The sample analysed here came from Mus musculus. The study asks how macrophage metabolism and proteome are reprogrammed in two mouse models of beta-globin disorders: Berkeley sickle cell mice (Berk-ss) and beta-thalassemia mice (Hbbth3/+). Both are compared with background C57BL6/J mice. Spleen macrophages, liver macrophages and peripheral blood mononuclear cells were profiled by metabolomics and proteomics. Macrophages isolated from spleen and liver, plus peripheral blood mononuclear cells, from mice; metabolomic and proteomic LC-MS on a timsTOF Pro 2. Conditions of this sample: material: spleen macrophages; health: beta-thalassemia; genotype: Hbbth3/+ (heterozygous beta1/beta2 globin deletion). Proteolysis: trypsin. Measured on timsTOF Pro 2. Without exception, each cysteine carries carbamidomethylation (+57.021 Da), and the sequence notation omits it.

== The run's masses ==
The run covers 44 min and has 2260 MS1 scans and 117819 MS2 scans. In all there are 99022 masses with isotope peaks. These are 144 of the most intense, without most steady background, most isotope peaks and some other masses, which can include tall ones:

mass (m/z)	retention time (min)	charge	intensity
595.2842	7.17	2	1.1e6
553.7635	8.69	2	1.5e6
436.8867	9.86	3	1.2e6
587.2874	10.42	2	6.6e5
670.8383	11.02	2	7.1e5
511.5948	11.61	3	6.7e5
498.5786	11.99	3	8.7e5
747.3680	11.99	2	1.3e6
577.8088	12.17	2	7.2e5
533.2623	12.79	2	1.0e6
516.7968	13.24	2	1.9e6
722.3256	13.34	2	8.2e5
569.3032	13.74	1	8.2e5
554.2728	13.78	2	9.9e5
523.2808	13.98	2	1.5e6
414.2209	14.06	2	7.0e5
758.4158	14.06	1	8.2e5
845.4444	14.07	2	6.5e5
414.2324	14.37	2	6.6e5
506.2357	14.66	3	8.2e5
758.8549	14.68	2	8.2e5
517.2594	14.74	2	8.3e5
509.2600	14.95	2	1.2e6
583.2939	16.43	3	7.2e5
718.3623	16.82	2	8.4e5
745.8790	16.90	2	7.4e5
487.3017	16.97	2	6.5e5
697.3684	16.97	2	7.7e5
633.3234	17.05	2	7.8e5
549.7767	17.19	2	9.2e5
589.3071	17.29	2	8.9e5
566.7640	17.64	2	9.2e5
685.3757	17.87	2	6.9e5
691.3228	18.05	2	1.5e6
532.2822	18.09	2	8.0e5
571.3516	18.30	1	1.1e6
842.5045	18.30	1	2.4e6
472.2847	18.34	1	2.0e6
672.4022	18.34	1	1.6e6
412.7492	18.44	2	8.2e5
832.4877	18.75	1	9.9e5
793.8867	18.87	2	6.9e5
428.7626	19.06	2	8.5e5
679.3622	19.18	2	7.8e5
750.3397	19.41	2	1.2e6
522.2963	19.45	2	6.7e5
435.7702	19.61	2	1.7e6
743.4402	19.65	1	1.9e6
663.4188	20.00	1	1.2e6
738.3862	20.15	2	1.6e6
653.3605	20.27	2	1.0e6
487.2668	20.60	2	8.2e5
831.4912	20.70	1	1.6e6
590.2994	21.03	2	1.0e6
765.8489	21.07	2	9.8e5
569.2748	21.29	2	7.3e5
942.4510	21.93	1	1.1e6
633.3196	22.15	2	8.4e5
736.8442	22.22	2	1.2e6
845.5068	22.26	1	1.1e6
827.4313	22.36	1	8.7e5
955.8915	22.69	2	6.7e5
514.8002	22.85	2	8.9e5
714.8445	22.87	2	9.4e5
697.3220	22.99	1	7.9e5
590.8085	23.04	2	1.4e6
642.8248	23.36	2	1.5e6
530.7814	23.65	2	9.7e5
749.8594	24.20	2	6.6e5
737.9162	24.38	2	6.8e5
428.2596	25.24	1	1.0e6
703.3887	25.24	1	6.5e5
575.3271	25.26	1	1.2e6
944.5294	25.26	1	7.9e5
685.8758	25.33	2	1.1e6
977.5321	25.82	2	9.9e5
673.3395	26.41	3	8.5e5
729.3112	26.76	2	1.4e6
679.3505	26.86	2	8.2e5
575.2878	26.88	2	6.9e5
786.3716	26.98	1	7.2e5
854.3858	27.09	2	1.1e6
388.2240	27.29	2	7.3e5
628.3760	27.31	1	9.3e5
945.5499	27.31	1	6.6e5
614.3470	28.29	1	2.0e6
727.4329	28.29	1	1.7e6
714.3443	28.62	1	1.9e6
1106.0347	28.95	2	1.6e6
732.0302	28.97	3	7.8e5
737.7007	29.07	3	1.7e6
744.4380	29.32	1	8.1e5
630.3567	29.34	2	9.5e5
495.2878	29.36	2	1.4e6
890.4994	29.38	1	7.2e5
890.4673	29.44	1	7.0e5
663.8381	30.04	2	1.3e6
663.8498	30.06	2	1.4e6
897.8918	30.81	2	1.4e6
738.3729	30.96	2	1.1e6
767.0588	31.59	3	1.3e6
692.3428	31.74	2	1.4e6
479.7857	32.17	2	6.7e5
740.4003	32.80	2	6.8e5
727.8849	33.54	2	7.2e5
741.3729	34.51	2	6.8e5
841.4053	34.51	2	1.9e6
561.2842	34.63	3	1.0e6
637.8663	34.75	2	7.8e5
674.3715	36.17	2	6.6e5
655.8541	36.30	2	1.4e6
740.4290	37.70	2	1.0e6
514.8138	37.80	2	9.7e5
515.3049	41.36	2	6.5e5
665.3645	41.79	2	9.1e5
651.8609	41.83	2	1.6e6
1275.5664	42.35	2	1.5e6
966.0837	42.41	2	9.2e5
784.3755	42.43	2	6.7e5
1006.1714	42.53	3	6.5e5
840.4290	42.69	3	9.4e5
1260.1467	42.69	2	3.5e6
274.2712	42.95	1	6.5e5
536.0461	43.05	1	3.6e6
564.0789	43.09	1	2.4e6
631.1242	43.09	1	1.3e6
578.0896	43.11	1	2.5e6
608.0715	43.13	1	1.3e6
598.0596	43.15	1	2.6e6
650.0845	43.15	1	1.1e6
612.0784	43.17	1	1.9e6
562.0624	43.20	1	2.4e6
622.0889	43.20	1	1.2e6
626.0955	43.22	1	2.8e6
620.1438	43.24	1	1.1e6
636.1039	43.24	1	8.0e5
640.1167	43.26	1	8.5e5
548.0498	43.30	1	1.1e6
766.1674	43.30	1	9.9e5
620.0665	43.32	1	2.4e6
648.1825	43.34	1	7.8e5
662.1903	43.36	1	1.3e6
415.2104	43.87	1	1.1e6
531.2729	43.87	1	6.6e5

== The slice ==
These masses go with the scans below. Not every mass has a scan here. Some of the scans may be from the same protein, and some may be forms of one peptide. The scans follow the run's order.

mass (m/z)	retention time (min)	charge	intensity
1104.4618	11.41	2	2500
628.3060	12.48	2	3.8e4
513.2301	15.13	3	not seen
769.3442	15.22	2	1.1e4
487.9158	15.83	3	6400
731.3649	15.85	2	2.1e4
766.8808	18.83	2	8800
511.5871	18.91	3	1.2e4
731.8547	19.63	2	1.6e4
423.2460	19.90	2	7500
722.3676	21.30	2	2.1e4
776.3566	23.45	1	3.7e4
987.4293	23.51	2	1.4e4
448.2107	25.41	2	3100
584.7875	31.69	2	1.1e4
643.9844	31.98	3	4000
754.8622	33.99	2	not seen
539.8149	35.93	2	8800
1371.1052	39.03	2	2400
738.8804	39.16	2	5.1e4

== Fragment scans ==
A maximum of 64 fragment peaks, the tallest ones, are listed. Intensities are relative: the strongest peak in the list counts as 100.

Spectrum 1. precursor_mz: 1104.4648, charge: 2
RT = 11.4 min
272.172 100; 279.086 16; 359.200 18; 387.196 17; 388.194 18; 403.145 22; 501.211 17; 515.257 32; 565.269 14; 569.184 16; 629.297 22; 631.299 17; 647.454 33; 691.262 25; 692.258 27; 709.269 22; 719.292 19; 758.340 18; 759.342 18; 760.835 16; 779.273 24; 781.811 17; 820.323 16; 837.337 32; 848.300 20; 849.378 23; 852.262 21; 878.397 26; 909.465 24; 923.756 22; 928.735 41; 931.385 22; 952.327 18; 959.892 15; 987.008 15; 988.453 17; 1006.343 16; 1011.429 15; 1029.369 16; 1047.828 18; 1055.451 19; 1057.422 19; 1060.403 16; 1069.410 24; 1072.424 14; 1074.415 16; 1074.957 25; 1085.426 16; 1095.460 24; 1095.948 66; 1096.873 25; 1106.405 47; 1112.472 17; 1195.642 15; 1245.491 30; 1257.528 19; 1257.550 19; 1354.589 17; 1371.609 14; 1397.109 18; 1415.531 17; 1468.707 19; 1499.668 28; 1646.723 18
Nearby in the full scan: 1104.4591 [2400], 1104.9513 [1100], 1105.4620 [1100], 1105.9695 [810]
Candidate peptides: {"GTDSSNFQNQENQENQDPR": "99%"}
Interpreted peaks: 272.172 (y_2); 387.196 (y_3); 515.257 (y_4); 629.297 (y_5); 691.262 (b_7-H2O); 692.258 (b_7-NH3); 709.269 (b_7); 758.340 (y_6); 820.323 (b_8-NH3); 837.337 (b_8); 1095.460 (parent-H2O^2+); 1095.948 (parent-NH3^2+); 1112.472 (y_9-NH3); 1257.550 (y_10); 1354.589 (y_11-NH3); 1371.609 (y_11); 1499.668 (y_12); 1646.723 (y_13)

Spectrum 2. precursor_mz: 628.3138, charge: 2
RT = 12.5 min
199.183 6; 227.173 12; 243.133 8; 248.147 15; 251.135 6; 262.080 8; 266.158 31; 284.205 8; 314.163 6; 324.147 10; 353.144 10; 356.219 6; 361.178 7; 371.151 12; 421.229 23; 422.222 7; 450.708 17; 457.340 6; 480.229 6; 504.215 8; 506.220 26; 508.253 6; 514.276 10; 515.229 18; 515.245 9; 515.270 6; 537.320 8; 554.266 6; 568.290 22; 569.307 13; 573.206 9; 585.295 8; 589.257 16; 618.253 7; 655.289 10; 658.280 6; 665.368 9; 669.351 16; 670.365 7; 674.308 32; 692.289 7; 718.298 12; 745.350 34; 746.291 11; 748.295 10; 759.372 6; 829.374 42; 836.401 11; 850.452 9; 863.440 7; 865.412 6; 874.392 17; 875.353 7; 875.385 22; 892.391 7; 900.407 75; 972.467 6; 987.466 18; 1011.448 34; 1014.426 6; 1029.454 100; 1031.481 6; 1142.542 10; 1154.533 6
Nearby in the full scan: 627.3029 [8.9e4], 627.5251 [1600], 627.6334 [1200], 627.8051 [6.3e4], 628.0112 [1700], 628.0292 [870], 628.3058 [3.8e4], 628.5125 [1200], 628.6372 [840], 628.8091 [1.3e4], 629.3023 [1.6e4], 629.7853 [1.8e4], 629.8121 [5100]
Candidate peptides: {"LLEACTFHKH": "99%"}
Interpreted peaks: 199.183 (a_2); 227.173 (b_2); 243.133 (internal-LE); 266.158 (y_2-H2O); 356.219 (b_3); 421.229 (y_3); 450.708 (y_7^2+); 506.220 (y_8-H2O^2+); 514.276 (internal-TFHK); 515.229 (y_8^2+); 568.290 (y_4); 669.351 (y_5); 829.374 (y_6); 900.407 (y_7); 972.467 (b_8); 1011.448 (y_8-H2O); 1029.454 (y_8); 1142.542 (y_9)

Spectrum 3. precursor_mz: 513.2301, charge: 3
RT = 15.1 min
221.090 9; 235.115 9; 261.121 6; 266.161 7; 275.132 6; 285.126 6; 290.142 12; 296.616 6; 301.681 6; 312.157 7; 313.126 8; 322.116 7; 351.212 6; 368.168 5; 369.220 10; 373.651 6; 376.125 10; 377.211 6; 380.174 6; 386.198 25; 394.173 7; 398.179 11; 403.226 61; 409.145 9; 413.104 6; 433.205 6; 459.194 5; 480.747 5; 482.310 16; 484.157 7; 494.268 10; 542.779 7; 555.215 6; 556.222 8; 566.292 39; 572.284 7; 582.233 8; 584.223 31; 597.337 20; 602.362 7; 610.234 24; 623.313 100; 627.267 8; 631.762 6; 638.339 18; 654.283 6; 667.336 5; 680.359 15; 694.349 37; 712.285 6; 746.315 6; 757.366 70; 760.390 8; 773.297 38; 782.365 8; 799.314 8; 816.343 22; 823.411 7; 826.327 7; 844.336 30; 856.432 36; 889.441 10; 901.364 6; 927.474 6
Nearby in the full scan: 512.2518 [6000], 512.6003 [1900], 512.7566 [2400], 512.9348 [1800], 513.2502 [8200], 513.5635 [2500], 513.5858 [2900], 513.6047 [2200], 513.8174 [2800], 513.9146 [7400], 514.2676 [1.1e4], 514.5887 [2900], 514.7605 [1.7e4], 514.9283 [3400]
Candidate peptides: {"YPHCTGGAAGYIDR": "99%"}
Interpreted peaks: 221.090 (internal-GY); 235.115 (internal-PH); 261.121 (b_2); 275.132 (y_4-NH3^2+); 290.142 (y_2); 312.157 (y_5^2+); 376.125 (internal-CTGG); 380.174 (b_3-H2O); 386.198 (y_3-NH3); 398.179 (b_3); 403.226 (y_3); 566.292 (y_4); 610.234 (internal-PHCTGG); 623.313 (y_5); 694.349 (y_6); 773.297 (b_7); 816.343 (a_8); 826.327 (b_8-H2O); 844.336 (b_8)

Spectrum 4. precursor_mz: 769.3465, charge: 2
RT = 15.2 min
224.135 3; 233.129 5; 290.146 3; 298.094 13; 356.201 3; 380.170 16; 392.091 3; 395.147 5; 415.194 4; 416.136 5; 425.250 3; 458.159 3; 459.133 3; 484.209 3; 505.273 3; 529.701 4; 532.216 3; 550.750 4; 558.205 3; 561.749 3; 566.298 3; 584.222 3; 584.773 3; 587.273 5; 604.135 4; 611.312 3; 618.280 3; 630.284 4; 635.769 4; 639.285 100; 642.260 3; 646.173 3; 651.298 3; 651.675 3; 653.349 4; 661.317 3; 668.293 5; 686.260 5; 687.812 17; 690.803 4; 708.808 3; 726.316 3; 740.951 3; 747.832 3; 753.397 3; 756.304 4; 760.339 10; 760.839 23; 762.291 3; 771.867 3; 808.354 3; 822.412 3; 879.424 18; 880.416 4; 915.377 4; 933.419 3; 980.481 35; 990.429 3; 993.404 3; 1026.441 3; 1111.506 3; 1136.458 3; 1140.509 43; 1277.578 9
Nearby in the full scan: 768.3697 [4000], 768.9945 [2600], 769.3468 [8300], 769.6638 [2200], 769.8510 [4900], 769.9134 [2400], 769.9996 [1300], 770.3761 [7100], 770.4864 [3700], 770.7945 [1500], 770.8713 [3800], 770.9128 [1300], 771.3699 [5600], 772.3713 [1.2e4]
Candidate peptides: {"YPHCTGGAAGYIDR": "99%"}
Interpreted peaks: 233.129 (a_2); 290.146 (y_2); 298.094 (internal-HC); 380.170 (b_3-H2O); 395.147 (internal-PHC); 558.205 (b_4); 561.749 (y_11-H2O^2+); 566.298 (y_4); 630.284 (y_12-H2O^2+); 639.285 (y_12^2+); 687.812 (y_13^2+); 760.339 (parent-H2O^2+); 760.839 (parent-NH3^2+); 822.412 (y_8); 879.424 (y_9); 915.377 (b_9); 980.481 (y_10); 1140.509 (y_11); 1277.578 (y_12)

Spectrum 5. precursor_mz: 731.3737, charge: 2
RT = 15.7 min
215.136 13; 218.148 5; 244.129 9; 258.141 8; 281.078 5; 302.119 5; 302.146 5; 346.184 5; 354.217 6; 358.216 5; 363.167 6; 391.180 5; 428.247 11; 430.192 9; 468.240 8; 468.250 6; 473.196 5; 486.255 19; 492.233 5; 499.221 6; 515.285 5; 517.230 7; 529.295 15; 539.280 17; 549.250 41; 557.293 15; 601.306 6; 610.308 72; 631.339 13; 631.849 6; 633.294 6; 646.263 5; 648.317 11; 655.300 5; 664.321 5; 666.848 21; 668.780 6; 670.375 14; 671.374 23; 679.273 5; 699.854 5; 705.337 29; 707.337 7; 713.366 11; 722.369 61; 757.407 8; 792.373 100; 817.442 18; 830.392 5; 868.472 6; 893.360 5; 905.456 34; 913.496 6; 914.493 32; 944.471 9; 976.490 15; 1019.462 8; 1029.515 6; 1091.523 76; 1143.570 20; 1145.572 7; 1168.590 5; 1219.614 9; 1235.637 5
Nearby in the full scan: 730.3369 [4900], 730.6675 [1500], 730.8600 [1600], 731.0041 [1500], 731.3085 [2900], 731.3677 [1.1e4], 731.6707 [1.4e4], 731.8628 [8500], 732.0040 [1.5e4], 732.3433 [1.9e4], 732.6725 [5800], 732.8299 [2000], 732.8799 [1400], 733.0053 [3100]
Candidate peptides: {"EIKDAISGVGTDEK": "99%"}
Interpreted peaks: 215.136 (a_2); 244.129 (internal-KD); 258.141 (y_2-H2O); 391.180 (y_3); 428.247 (internal-IKDA); 468.250 (b_4-H2O); 486.255 (b_4); 492.233 (y_4); 529.295 (a_5); 539.280 (b_5-H2O); 549.250 (y_5); 557.293 (b_5); 601.306 (y_12-H2O^2+); 610.308 (y_12^2+); 648.317 (y_6); 666.848 (y_13^2+); 670.375 (b_6); 705.337 (y_7); 722.369 (parent-H2O^2+); 757.407 (b_7); 792.373 (y_8); 905.456 (y_9); 913.496 (b_9); 976.490 (y_10); 1091.523 (y_11); 1168.590 (b_12-H2O); 1219.614 (y_12)

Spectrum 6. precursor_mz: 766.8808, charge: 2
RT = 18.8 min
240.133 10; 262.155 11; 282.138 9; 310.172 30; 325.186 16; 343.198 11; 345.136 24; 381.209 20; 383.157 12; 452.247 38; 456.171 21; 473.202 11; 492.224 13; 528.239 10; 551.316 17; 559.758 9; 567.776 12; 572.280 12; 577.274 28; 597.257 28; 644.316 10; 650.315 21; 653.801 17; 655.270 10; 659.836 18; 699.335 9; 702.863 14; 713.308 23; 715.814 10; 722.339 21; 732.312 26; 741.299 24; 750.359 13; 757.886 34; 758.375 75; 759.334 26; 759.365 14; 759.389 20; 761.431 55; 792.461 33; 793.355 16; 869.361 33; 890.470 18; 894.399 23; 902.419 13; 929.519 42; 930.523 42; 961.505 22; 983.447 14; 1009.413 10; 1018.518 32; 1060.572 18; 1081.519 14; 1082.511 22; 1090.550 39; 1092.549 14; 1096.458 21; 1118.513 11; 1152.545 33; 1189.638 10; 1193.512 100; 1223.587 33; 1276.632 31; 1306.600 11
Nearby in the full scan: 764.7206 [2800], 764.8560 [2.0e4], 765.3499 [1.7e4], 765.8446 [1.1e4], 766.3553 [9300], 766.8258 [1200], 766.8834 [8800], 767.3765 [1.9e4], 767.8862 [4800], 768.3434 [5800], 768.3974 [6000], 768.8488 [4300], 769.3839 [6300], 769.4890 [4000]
Candidate peptides: {"TNEQMHQLVAAYK": "99%"}
Interpreted peaks: 310.172 (y_2); 345.136 (b_3); 381.209 (y_3); 452.247 (y_4); 456.171 (b_4-NH3); 473.202 (b_4); 551.316 (y_5); 567.776 (b_10-H2O^2+); 741.299 (b_6); 757.886 (parent-H2O^2+); 758.375 (parent-NH3^2+); 792.461 (y_7); 869.361 (b_7); 929.519 (y_8); 930.523 (y_8 isotope); 1060.572 (y_9); 1081.519 (b_9); 1152.545 (b_10); 1223.587 (b_11)

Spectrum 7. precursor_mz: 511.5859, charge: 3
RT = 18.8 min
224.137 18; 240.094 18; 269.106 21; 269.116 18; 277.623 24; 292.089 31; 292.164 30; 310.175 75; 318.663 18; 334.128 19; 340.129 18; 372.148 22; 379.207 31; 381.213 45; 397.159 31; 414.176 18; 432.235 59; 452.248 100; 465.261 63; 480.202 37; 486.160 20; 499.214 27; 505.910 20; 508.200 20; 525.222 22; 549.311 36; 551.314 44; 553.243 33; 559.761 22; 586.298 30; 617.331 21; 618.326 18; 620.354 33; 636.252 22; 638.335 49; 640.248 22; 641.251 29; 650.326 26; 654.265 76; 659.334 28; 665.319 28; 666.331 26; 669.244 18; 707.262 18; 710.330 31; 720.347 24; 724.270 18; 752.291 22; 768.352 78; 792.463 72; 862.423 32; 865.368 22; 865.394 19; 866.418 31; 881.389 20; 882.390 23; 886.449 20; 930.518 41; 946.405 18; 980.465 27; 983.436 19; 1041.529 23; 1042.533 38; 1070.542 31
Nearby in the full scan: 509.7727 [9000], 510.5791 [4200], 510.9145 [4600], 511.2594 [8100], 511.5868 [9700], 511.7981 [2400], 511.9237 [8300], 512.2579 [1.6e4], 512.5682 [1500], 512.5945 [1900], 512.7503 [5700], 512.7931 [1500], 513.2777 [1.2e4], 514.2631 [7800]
The same neutral mass as scan 6, in a different charge state and at about the same time. Recurring here: scan 6's y_2, y_3, y_4, y_5 and y_7.
Candidate peptides: {"TNEQMHQLVAAYK": "99%"}
Interpreted peaks: 292.164 (y_2-H2O); 310.175 (y_2); 372.148 (internal-NEQ); 379.207 (internal-HQL); 381.213 (y_3); 452.248 (y_4); 465.261 (y_8^2+); 505.910 (parent-NH3^3+); 525.222 (internal-QMHQ); 551.314 (y_5); 586.298 (y_10-NH3^2+); 650.326 (y_11-H2O^2+); 659.334 (y_11^2+); 724.270 (b_6-NH3); 792.463 (y_7)

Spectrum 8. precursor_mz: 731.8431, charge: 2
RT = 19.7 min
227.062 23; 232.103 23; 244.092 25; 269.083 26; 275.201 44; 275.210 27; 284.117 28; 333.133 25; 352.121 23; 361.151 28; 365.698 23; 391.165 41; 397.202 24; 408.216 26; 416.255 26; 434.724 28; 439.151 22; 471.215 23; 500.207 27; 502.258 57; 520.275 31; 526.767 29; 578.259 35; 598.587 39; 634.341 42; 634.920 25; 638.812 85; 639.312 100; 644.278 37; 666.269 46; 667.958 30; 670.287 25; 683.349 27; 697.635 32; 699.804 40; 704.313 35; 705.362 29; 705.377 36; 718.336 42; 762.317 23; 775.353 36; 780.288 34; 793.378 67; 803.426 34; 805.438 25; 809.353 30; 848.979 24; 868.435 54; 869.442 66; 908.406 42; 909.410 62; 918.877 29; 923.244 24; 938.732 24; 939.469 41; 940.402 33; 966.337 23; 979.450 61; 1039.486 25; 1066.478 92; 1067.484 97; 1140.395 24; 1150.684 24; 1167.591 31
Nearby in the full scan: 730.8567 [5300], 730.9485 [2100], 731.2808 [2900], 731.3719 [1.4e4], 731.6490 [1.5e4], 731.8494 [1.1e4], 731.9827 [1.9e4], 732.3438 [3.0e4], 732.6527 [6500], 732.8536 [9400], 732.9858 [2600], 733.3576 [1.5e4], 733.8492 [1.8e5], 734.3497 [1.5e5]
Candidate peptides: {"ADPLSADYQPETR": "99%"}
Interpreted peaks: 284.117 (b_3); 397.202 (b_4); 502.258 (y_4); 638.812 (y_11^2+); 639.312 (y_11^2+ isotope); 670.287 (b_7); 793.378 (y_6); 908.406 (y_7); 979.450 (y_8); 1066.478 (y_9); 1067.484 (y_9 isotope)

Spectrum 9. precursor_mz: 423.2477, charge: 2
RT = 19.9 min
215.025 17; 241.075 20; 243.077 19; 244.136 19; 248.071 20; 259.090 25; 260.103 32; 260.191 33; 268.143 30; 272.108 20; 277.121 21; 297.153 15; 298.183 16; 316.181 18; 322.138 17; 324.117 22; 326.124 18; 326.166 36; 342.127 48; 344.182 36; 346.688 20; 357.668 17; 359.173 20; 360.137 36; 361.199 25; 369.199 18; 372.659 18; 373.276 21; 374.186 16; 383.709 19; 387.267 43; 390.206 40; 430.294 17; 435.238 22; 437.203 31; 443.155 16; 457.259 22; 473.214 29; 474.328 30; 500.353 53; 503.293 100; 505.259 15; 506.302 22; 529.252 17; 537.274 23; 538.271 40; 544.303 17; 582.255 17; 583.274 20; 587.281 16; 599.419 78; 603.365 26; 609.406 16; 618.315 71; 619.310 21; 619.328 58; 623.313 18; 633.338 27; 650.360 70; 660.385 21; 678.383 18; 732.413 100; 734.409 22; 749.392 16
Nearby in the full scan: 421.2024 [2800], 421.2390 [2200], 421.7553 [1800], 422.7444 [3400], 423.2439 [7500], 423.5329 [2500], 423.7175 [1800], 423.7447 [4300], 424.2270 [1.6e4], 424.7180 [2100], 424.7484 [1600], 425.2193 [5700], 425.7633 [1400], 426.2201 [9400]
Candidate peptides: no reliable match

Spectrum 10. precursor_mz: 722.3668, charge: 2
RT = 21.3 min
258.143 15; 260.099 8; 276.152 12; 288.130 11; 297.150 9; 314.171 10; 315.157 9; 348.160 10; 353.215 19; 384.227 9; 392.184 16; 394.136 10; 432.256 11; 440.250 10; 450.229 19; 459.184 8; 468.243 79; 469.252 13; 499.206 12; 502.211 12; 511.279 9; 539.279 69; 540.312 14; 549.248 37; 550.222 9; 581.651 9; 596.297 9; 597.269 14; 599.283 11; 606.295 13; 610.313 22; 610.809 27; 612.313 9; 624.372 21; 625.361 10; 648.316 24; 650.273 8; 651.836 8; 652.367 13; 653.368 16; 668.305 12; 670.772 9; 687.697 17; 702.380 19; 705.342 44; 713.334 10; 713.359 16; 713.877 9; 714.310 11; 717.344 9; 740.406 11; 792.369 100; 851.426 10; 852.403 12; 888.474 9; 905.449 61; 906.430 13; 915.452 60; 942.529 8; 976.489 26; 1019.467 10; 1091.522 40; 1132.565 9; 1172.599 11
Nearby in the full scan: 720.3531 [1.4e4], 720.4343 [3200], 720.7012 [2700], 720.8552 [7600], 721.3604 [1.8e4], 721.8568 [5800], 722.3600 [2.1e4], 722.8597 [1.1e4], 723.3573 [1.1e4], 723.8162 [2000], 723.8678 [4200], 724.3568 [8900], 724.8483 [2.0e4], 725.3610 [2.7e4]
Compared with scan 5, the neutral mass is about 18.01 Da lighter. The peaks in common include that scan's y_5, y_6, y_7, y_8, y_9, y_10, y_11 and y_12^2+. Moved by the same mass: that scan's b_4 to 468.243, b_5 to 539.279, b_6 to 652.367.
Candidate peptides: {"[Glu->pyro-Glu]-EIKDAISGVGTDEK": "75%", "another sequence or form": "25%"}
Interpreted peaks: 258.143 (y_2-H2O); 276.152 (y_2); 353.215 (b_3); 440.250 (a_4); 450.229 (b_4-H2O); 468.243 (b_4); 539.279 (b_5); 549.248 (y_5); 610.313 (y_12^2+); 610.809 (y_12^2+ isotope); 624.372 (a_6); 648.316 (y_6); 652.367 (b_6); 705.342 (y_7); 713.359 (parent-H2O^2+); 792.369 (y_8); 905.449 (y_9); 976.489 (y_10); 1091.522 (y_11)

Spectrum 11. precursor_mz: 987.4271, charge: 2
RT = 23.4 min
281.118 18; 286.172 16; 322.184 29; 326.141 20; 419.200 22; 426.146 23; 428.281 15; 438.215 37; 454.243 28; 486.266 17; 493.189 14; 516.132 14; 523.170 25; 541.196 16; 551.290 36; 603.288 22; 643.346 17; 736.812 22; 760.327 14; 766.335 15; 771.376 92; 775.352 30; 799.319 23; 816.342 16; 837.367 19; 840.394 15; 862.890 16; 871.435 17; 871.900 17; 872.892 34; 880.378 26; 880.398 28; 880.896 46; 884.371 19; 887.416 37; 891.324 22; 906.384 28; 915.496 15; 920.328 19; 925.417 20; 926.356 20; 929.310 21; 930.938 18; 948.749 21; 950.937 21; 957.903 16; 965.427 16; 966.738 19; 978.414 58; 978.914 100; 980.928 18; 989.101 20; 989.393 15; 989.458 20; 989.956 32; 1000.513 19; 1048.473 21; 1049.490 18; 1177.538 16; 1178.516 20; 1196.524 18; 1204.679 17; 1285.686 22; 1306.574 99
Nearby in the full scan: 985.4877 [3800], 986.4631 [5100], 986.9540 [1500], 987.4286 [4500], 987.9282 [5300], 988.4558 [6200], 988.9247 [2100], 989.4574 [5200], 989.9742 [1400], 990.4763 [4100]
Candidate peptides: {"CAPNN[Ammonia-loss]KEEYNGYTGAFR": "40%", "CAPN[Ammonia-loss]NKEEYNGYTGAFR": "30%", "another sequence or form": "30%"}
The doubt is over which residue is modified.
Interpreted peaks, assuming the first: 322.184 (y_2); 426.146 (b_4-NH3); 523.170 (b_5-NH3); 551.290 (y_5); 766.335 (y_13^2+); 771.376 (y_7); 862.890 (y_15-H2O^2+); 871.900 (y_15^2+); 926.356 (b_8); 978.414 (parent-H2O^2+); 978.914 (parent-NH3^2+); 1048.473 (y_9); 1177.538 (y_10); 1306.574 (y_11)

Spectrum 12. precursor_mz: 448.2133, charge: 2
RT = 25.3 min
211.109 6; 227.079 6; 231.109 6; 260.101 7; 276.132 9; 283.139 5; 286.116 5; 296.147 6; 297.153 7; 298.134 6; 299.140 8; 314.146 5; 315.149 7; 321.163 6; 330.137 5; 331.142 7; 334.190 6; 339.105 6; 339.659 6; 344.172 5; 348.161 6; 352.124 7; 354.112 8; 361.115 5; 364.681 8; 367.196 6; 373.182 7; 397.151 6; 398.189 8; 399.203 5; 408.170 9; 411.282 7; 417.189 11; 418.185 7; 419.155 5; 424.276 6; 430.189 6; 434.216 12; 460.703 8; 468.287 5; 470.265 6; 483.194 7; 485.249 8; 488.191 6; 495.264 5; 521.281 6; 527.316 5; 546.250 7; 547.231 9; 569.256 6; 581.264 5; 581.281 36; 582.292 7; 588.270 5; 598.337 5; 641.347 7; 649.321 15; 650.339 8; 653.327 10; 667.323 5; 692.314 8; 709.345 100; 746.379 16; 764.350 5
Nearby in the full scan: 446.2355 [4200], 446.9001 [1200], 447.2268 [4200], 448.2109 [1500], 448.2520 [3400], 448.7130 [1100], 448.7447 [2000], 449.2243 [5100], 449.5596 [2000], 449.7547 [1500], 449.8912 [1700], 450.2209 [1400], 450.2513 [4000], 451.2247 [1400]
Candidate peptides: {"WGAFCVR": "70%", "another sequence or form": "30%"}
Interpreted peaks: 276.132 (internal-GAF); 315.149 (b_3); 417.189 (y_3-NH3); 434.216 (y_3); 581.281 (y_4); 692.314 (y_6-NH3); 709.345 (y_6)

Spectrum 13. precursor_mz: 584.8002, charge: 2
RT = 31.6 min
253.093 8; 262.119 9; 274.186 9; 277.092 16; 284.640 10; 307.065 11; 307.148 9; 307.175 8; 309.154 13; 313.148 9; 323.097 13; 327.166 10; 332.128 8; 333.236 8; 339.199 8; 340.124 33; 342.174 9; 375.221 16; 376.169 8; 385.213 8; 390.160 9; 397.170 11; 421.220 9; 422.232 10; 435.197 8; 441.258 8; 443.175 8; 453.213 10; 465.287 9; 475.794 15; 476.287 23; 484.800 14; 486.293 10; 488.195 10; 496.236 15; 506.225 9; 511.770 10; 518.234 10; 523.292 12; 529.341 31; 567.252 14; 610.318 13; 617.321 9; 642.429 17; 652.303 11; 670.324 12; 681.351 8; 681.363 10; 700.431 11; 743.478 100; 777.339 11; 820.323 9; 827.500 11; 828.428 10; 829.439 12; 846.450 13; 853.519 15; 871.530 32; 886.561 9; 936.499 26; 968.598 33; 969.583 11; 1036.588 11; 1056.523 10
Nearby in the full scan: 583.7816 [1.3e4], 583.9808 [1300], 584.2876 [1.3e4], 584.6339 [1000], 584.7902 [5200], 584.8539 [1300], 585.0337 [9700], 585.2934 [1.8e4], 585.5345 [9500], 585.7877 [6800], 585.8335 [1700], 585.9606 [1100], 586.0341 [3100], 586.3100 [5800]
Candidate peptides: none found

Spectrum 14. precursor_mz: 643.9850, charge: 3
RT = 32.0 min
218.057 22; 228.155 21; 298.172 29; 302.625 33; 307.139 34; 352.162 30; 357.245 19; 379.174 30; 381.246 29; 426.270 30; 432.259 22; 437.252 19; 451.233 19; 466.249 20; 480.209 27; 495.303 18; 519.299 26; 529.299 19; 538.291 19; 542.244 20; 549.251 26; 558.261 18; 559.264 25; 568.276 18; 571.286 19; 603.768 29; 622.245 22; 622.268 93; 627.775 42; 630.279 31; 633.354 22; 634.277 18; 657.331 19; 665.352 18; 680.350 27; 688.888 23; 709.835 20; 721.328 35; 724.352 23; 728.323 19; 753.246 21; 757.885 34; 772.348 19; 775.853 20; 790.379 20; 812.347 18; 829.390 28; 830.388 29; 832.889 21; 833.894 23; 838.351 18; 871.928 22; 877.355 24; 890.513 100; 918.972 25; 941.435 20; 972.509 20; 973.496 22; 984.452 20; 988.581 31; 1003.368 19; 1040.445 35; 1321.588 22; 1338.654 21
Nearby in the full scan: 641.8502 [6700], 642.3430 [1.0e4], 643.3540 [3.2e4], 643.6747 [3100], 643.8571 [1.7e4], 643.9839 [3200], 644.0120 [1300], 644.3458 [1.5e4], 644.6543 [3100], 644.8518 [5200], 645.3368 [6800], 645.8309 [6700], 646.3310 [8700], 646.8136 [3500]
Candidate peptides: {"GFFIKPTVFGDVQDGM[Oxidation]R": "90%"}
Interpreted peaks: 302.625 (y_5-H2O^2+); 352.162 (b_3); 379.174 (y_3); 426.270 (internal-KPTV); 437.252 (b_8-NH3^2+); 519.299 (b_9^2+); 558.261 (y_5-CH4SO); 622.268 (y_5); 657.331 (y_6-CH4SO); 721.328 (y_6); 724.352 (y_13-H2O^2+); 890.513 (b_8); 1040.445 (y_9)

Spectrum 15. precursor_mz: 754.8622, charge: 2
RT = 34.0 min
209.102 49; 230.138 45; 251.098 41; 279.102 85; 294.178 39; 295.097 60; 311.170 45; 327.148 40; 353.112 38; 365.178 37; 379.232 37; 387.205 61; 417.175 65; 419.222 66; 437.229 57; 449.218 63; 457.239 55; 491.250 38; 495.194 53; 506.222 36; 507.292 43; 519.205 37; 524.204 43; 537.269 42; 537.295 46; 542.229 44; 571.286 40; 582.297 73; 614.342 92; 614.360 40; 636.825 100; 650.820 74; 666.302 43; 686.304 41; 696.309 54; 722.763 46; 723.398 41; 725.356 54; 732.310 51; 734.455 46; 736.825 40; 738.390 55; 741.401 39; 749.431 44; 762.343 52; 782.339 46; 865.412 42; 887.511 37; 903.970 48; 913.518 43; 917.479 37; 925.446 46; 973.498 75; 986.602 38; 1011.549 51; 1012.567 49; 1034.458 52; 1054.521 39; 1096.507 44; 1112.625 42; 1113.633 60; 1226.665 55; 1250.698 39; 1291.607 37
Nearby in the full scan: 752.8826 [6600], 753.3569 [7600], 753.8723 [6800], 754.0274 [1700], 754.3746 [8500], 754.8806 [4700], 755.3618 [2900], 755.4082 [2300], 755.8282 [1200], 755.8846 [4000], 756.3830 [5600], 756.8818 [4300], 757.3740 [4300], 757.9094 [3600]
Candidate peptides: unassigned

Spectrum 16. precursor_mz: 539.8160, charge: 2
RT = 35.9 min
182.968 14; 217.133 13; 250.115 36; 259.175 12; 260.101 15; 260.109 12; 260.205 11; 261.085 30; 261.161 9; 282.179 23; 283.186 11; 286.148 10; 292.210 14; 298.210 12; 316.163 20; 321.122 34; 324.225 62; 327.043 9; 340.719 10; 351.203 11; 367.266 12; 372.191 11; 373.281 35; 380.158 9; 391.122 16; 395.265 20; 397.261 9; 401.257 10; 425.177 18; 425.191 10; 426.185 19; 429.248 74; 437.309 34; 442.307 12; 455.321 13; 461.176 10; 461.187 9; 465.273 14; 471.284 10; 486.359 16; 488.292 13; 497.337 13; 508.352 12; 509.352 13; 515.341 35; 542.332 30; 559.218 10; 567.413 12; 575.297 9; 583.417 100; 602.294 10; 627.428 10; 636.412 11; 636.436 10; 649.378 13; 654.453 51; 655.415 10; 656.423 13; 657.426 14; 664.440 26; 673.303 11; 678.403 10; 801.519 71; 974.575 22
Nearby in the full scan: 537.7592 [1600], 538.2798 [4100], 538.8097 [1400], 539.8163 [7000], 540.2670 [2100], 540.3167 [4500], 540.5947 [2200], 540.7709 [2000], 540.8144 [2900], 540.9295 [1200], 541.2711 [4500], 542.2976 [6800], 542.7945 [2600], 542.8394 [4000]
Candidate peptides: {"NYFAPLLLK": "99%"}
Interpreted peaks: 250.115 (a_2); 260.101 (b_2-H2O); 261.085 (b_2-NH3); 282.179 (internal-APL); 292.210 (y_5^2+); 316.163 (internal-FAP); 324.225 (internal-PLL); 373.281 (y_3); 395.265 (internal-APLL); 401.257 (y_7^2+); 425.177 (b_3); 429.248 (internal-FAPL); 437.309 (internal-PLLL); 486.359 (y_4); 583.417 (y_5); 654.453 (y_6); 801.519 (y_7)

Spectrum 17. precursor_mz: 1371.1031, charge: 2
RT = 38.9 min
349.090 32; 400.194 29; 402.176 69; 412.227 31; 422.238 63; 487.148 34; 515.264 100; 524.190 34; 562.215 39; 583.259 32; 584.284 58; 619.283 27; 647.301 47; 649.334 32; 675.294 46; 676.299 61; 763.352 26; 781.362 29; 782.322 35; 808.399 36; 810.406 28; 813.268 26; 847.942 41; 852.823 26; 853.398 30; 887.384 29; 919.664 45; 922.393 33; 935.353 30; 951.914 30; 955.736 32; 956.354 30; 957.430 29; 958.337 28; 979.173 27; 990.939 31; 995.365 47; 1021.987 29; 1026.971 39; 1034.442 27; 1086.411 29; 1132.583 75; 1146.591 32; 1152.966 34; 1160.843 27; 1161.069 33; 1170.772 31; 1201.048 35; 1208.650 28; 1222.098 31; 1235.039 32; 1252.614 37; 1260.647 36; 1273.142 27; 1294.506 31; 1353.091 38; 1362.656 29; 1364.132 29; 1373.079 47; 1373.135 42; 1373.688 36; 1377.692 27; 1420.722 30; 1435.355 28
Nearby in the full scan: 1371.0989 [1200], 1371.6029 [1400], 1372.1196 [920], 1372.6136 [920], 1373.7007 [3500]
Candidate peptides: {"LCQLCPGCGCSSTQPFFGYVGAFK": "90%"}
Interpreted peaks: 402.176 (b_3); 422.238 (y_4); 515.264 (b_4); 647.301 (a_5); 675.294 (b_5); 1132.583 (y_10); 1260.647 (y_11)

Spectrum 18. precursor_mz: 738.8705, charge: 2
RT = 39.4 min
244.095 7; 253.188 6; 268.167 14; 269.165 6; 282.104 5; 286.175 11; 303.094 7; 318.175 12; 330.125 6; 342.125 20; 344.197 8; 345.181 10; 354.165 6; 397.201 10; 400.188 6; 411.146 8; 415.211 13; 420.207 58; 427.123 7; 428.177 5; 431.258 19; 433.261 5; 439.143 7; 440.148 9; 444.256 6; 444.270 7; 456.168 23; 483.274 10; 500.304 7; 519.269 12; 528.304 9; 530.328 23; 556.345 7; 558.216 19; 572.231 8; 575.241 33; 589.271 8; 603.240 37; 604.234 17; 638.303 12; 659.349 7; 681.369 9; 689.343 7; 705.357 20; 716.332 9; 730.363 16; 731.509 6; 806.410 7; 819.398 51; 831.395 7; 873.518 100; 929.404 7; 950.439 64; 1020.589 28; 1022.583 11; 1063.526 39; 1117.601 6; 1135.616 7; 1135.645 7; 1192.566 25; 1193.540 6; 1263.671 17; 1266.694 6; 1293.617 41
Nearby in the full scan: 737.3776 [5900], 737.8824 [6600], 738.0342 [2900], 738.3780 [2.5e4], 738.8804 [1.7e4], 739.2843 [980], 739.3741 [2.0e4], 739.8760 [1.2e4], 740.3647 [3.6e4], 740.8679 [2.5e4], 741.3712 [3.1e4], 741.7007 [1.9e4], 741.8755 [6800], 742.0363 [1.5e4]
Candidate peptides: {"DPENFPFVVLGNK picked at isotope +1": "85%", "DPEN[Deamidated]FPFVVLGNK": "5%"}
Either deamidation, or the instrument picked a heavier isotope.
Interpreted peaks, assuming the first: 318.175 (y_3); 342.125 (b_3); 344.197 (internal-PFV); 428.177 (a_4); 431.258 (y_4); 439.143 (b_4-NH3); 456.168 (b_4); 530.328 (y_5); 556.345 (internal-PFVVL); 575.241 (a_5); 603.240 (b_5); 873.518 (y_8); 929.404 (b_8-NH3); 1020.589 (y_9); 1117.601 (y_10-NH3); 1263.671 (y_11)

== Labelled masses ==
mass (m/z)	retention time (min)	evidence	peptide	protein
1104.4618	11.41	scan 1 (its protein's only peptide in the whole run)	GTDSSNFQNQENQENQDPR	Nusap1 (rests on one peptide)
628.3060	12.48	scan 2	LLEACTFHKH	Tf
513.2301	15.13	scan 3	YPHCTGGAAGYIDR	Hgsnat
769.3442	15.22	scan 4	YPHCTGGAAGYIDR	Hgsnat
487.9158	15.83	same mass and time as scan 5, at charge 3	EIKDAISGVGTDEK	Anxa6
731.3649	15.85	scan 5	EIKDAISGVGTDEK	Anxa6
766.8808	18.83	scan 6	TNEQMHQLVAAYK	Anxa6
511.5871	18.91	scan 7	TNEQMHQLVAAYK	Anxa6
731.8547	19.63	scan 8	ADPLSADYQPETR	Hgsnat
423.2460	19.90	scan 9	unassigned	-
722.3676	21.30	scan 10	[Glu->pyro-Glu]-EIKDAISGVGTDEK (uncertain)	Anxa6, if the peptide is right
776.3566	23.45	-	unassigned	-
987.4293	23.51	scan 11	CAPNN[Ammonia-loss]KEEYNGYTGAFR (only a guess)	Tf, if the peptide is right
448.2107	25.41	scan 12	WGAFCVR (uncertain)	Npc1, if the peptide is right
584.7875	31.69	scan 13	unassigned	-
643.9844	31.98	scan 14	GFFIKPTVFGDVQDGM[Oxidation]R	Aldh1b1
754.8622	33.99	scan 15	unassigned	-
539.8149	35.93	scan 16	NYFAPLLLK	Npc1
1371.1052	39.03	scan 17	LCQLCPGCGCSSTQPFFGYVGAFK	Tf
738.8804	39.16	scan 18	DPENFPFVVLGNK picked at isotope +1	Rab7a

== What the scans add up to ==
- Scans 2 and 17: 2 peptides of Serotransferrin (Tf, Q921I1). These scans cover residues 189-212 and 688-697 of its 697 residues. Scan 11 may belong here too.
- Scans 3, 4 and 8: 2 peptides of Heparan-alpha-glucosaminide N-acetyltransferase (Hgsnat, Q3UDW8). These scans cover residues 242-254 and 452-465 of its 656 residues.
- Scans 5, 6 and 7: 2 peptides of Annexin A6 (Anxa6, P14824). These scans cover residues 100-113 and 123-135 of its 673 residues. Scan 10 may belong here too.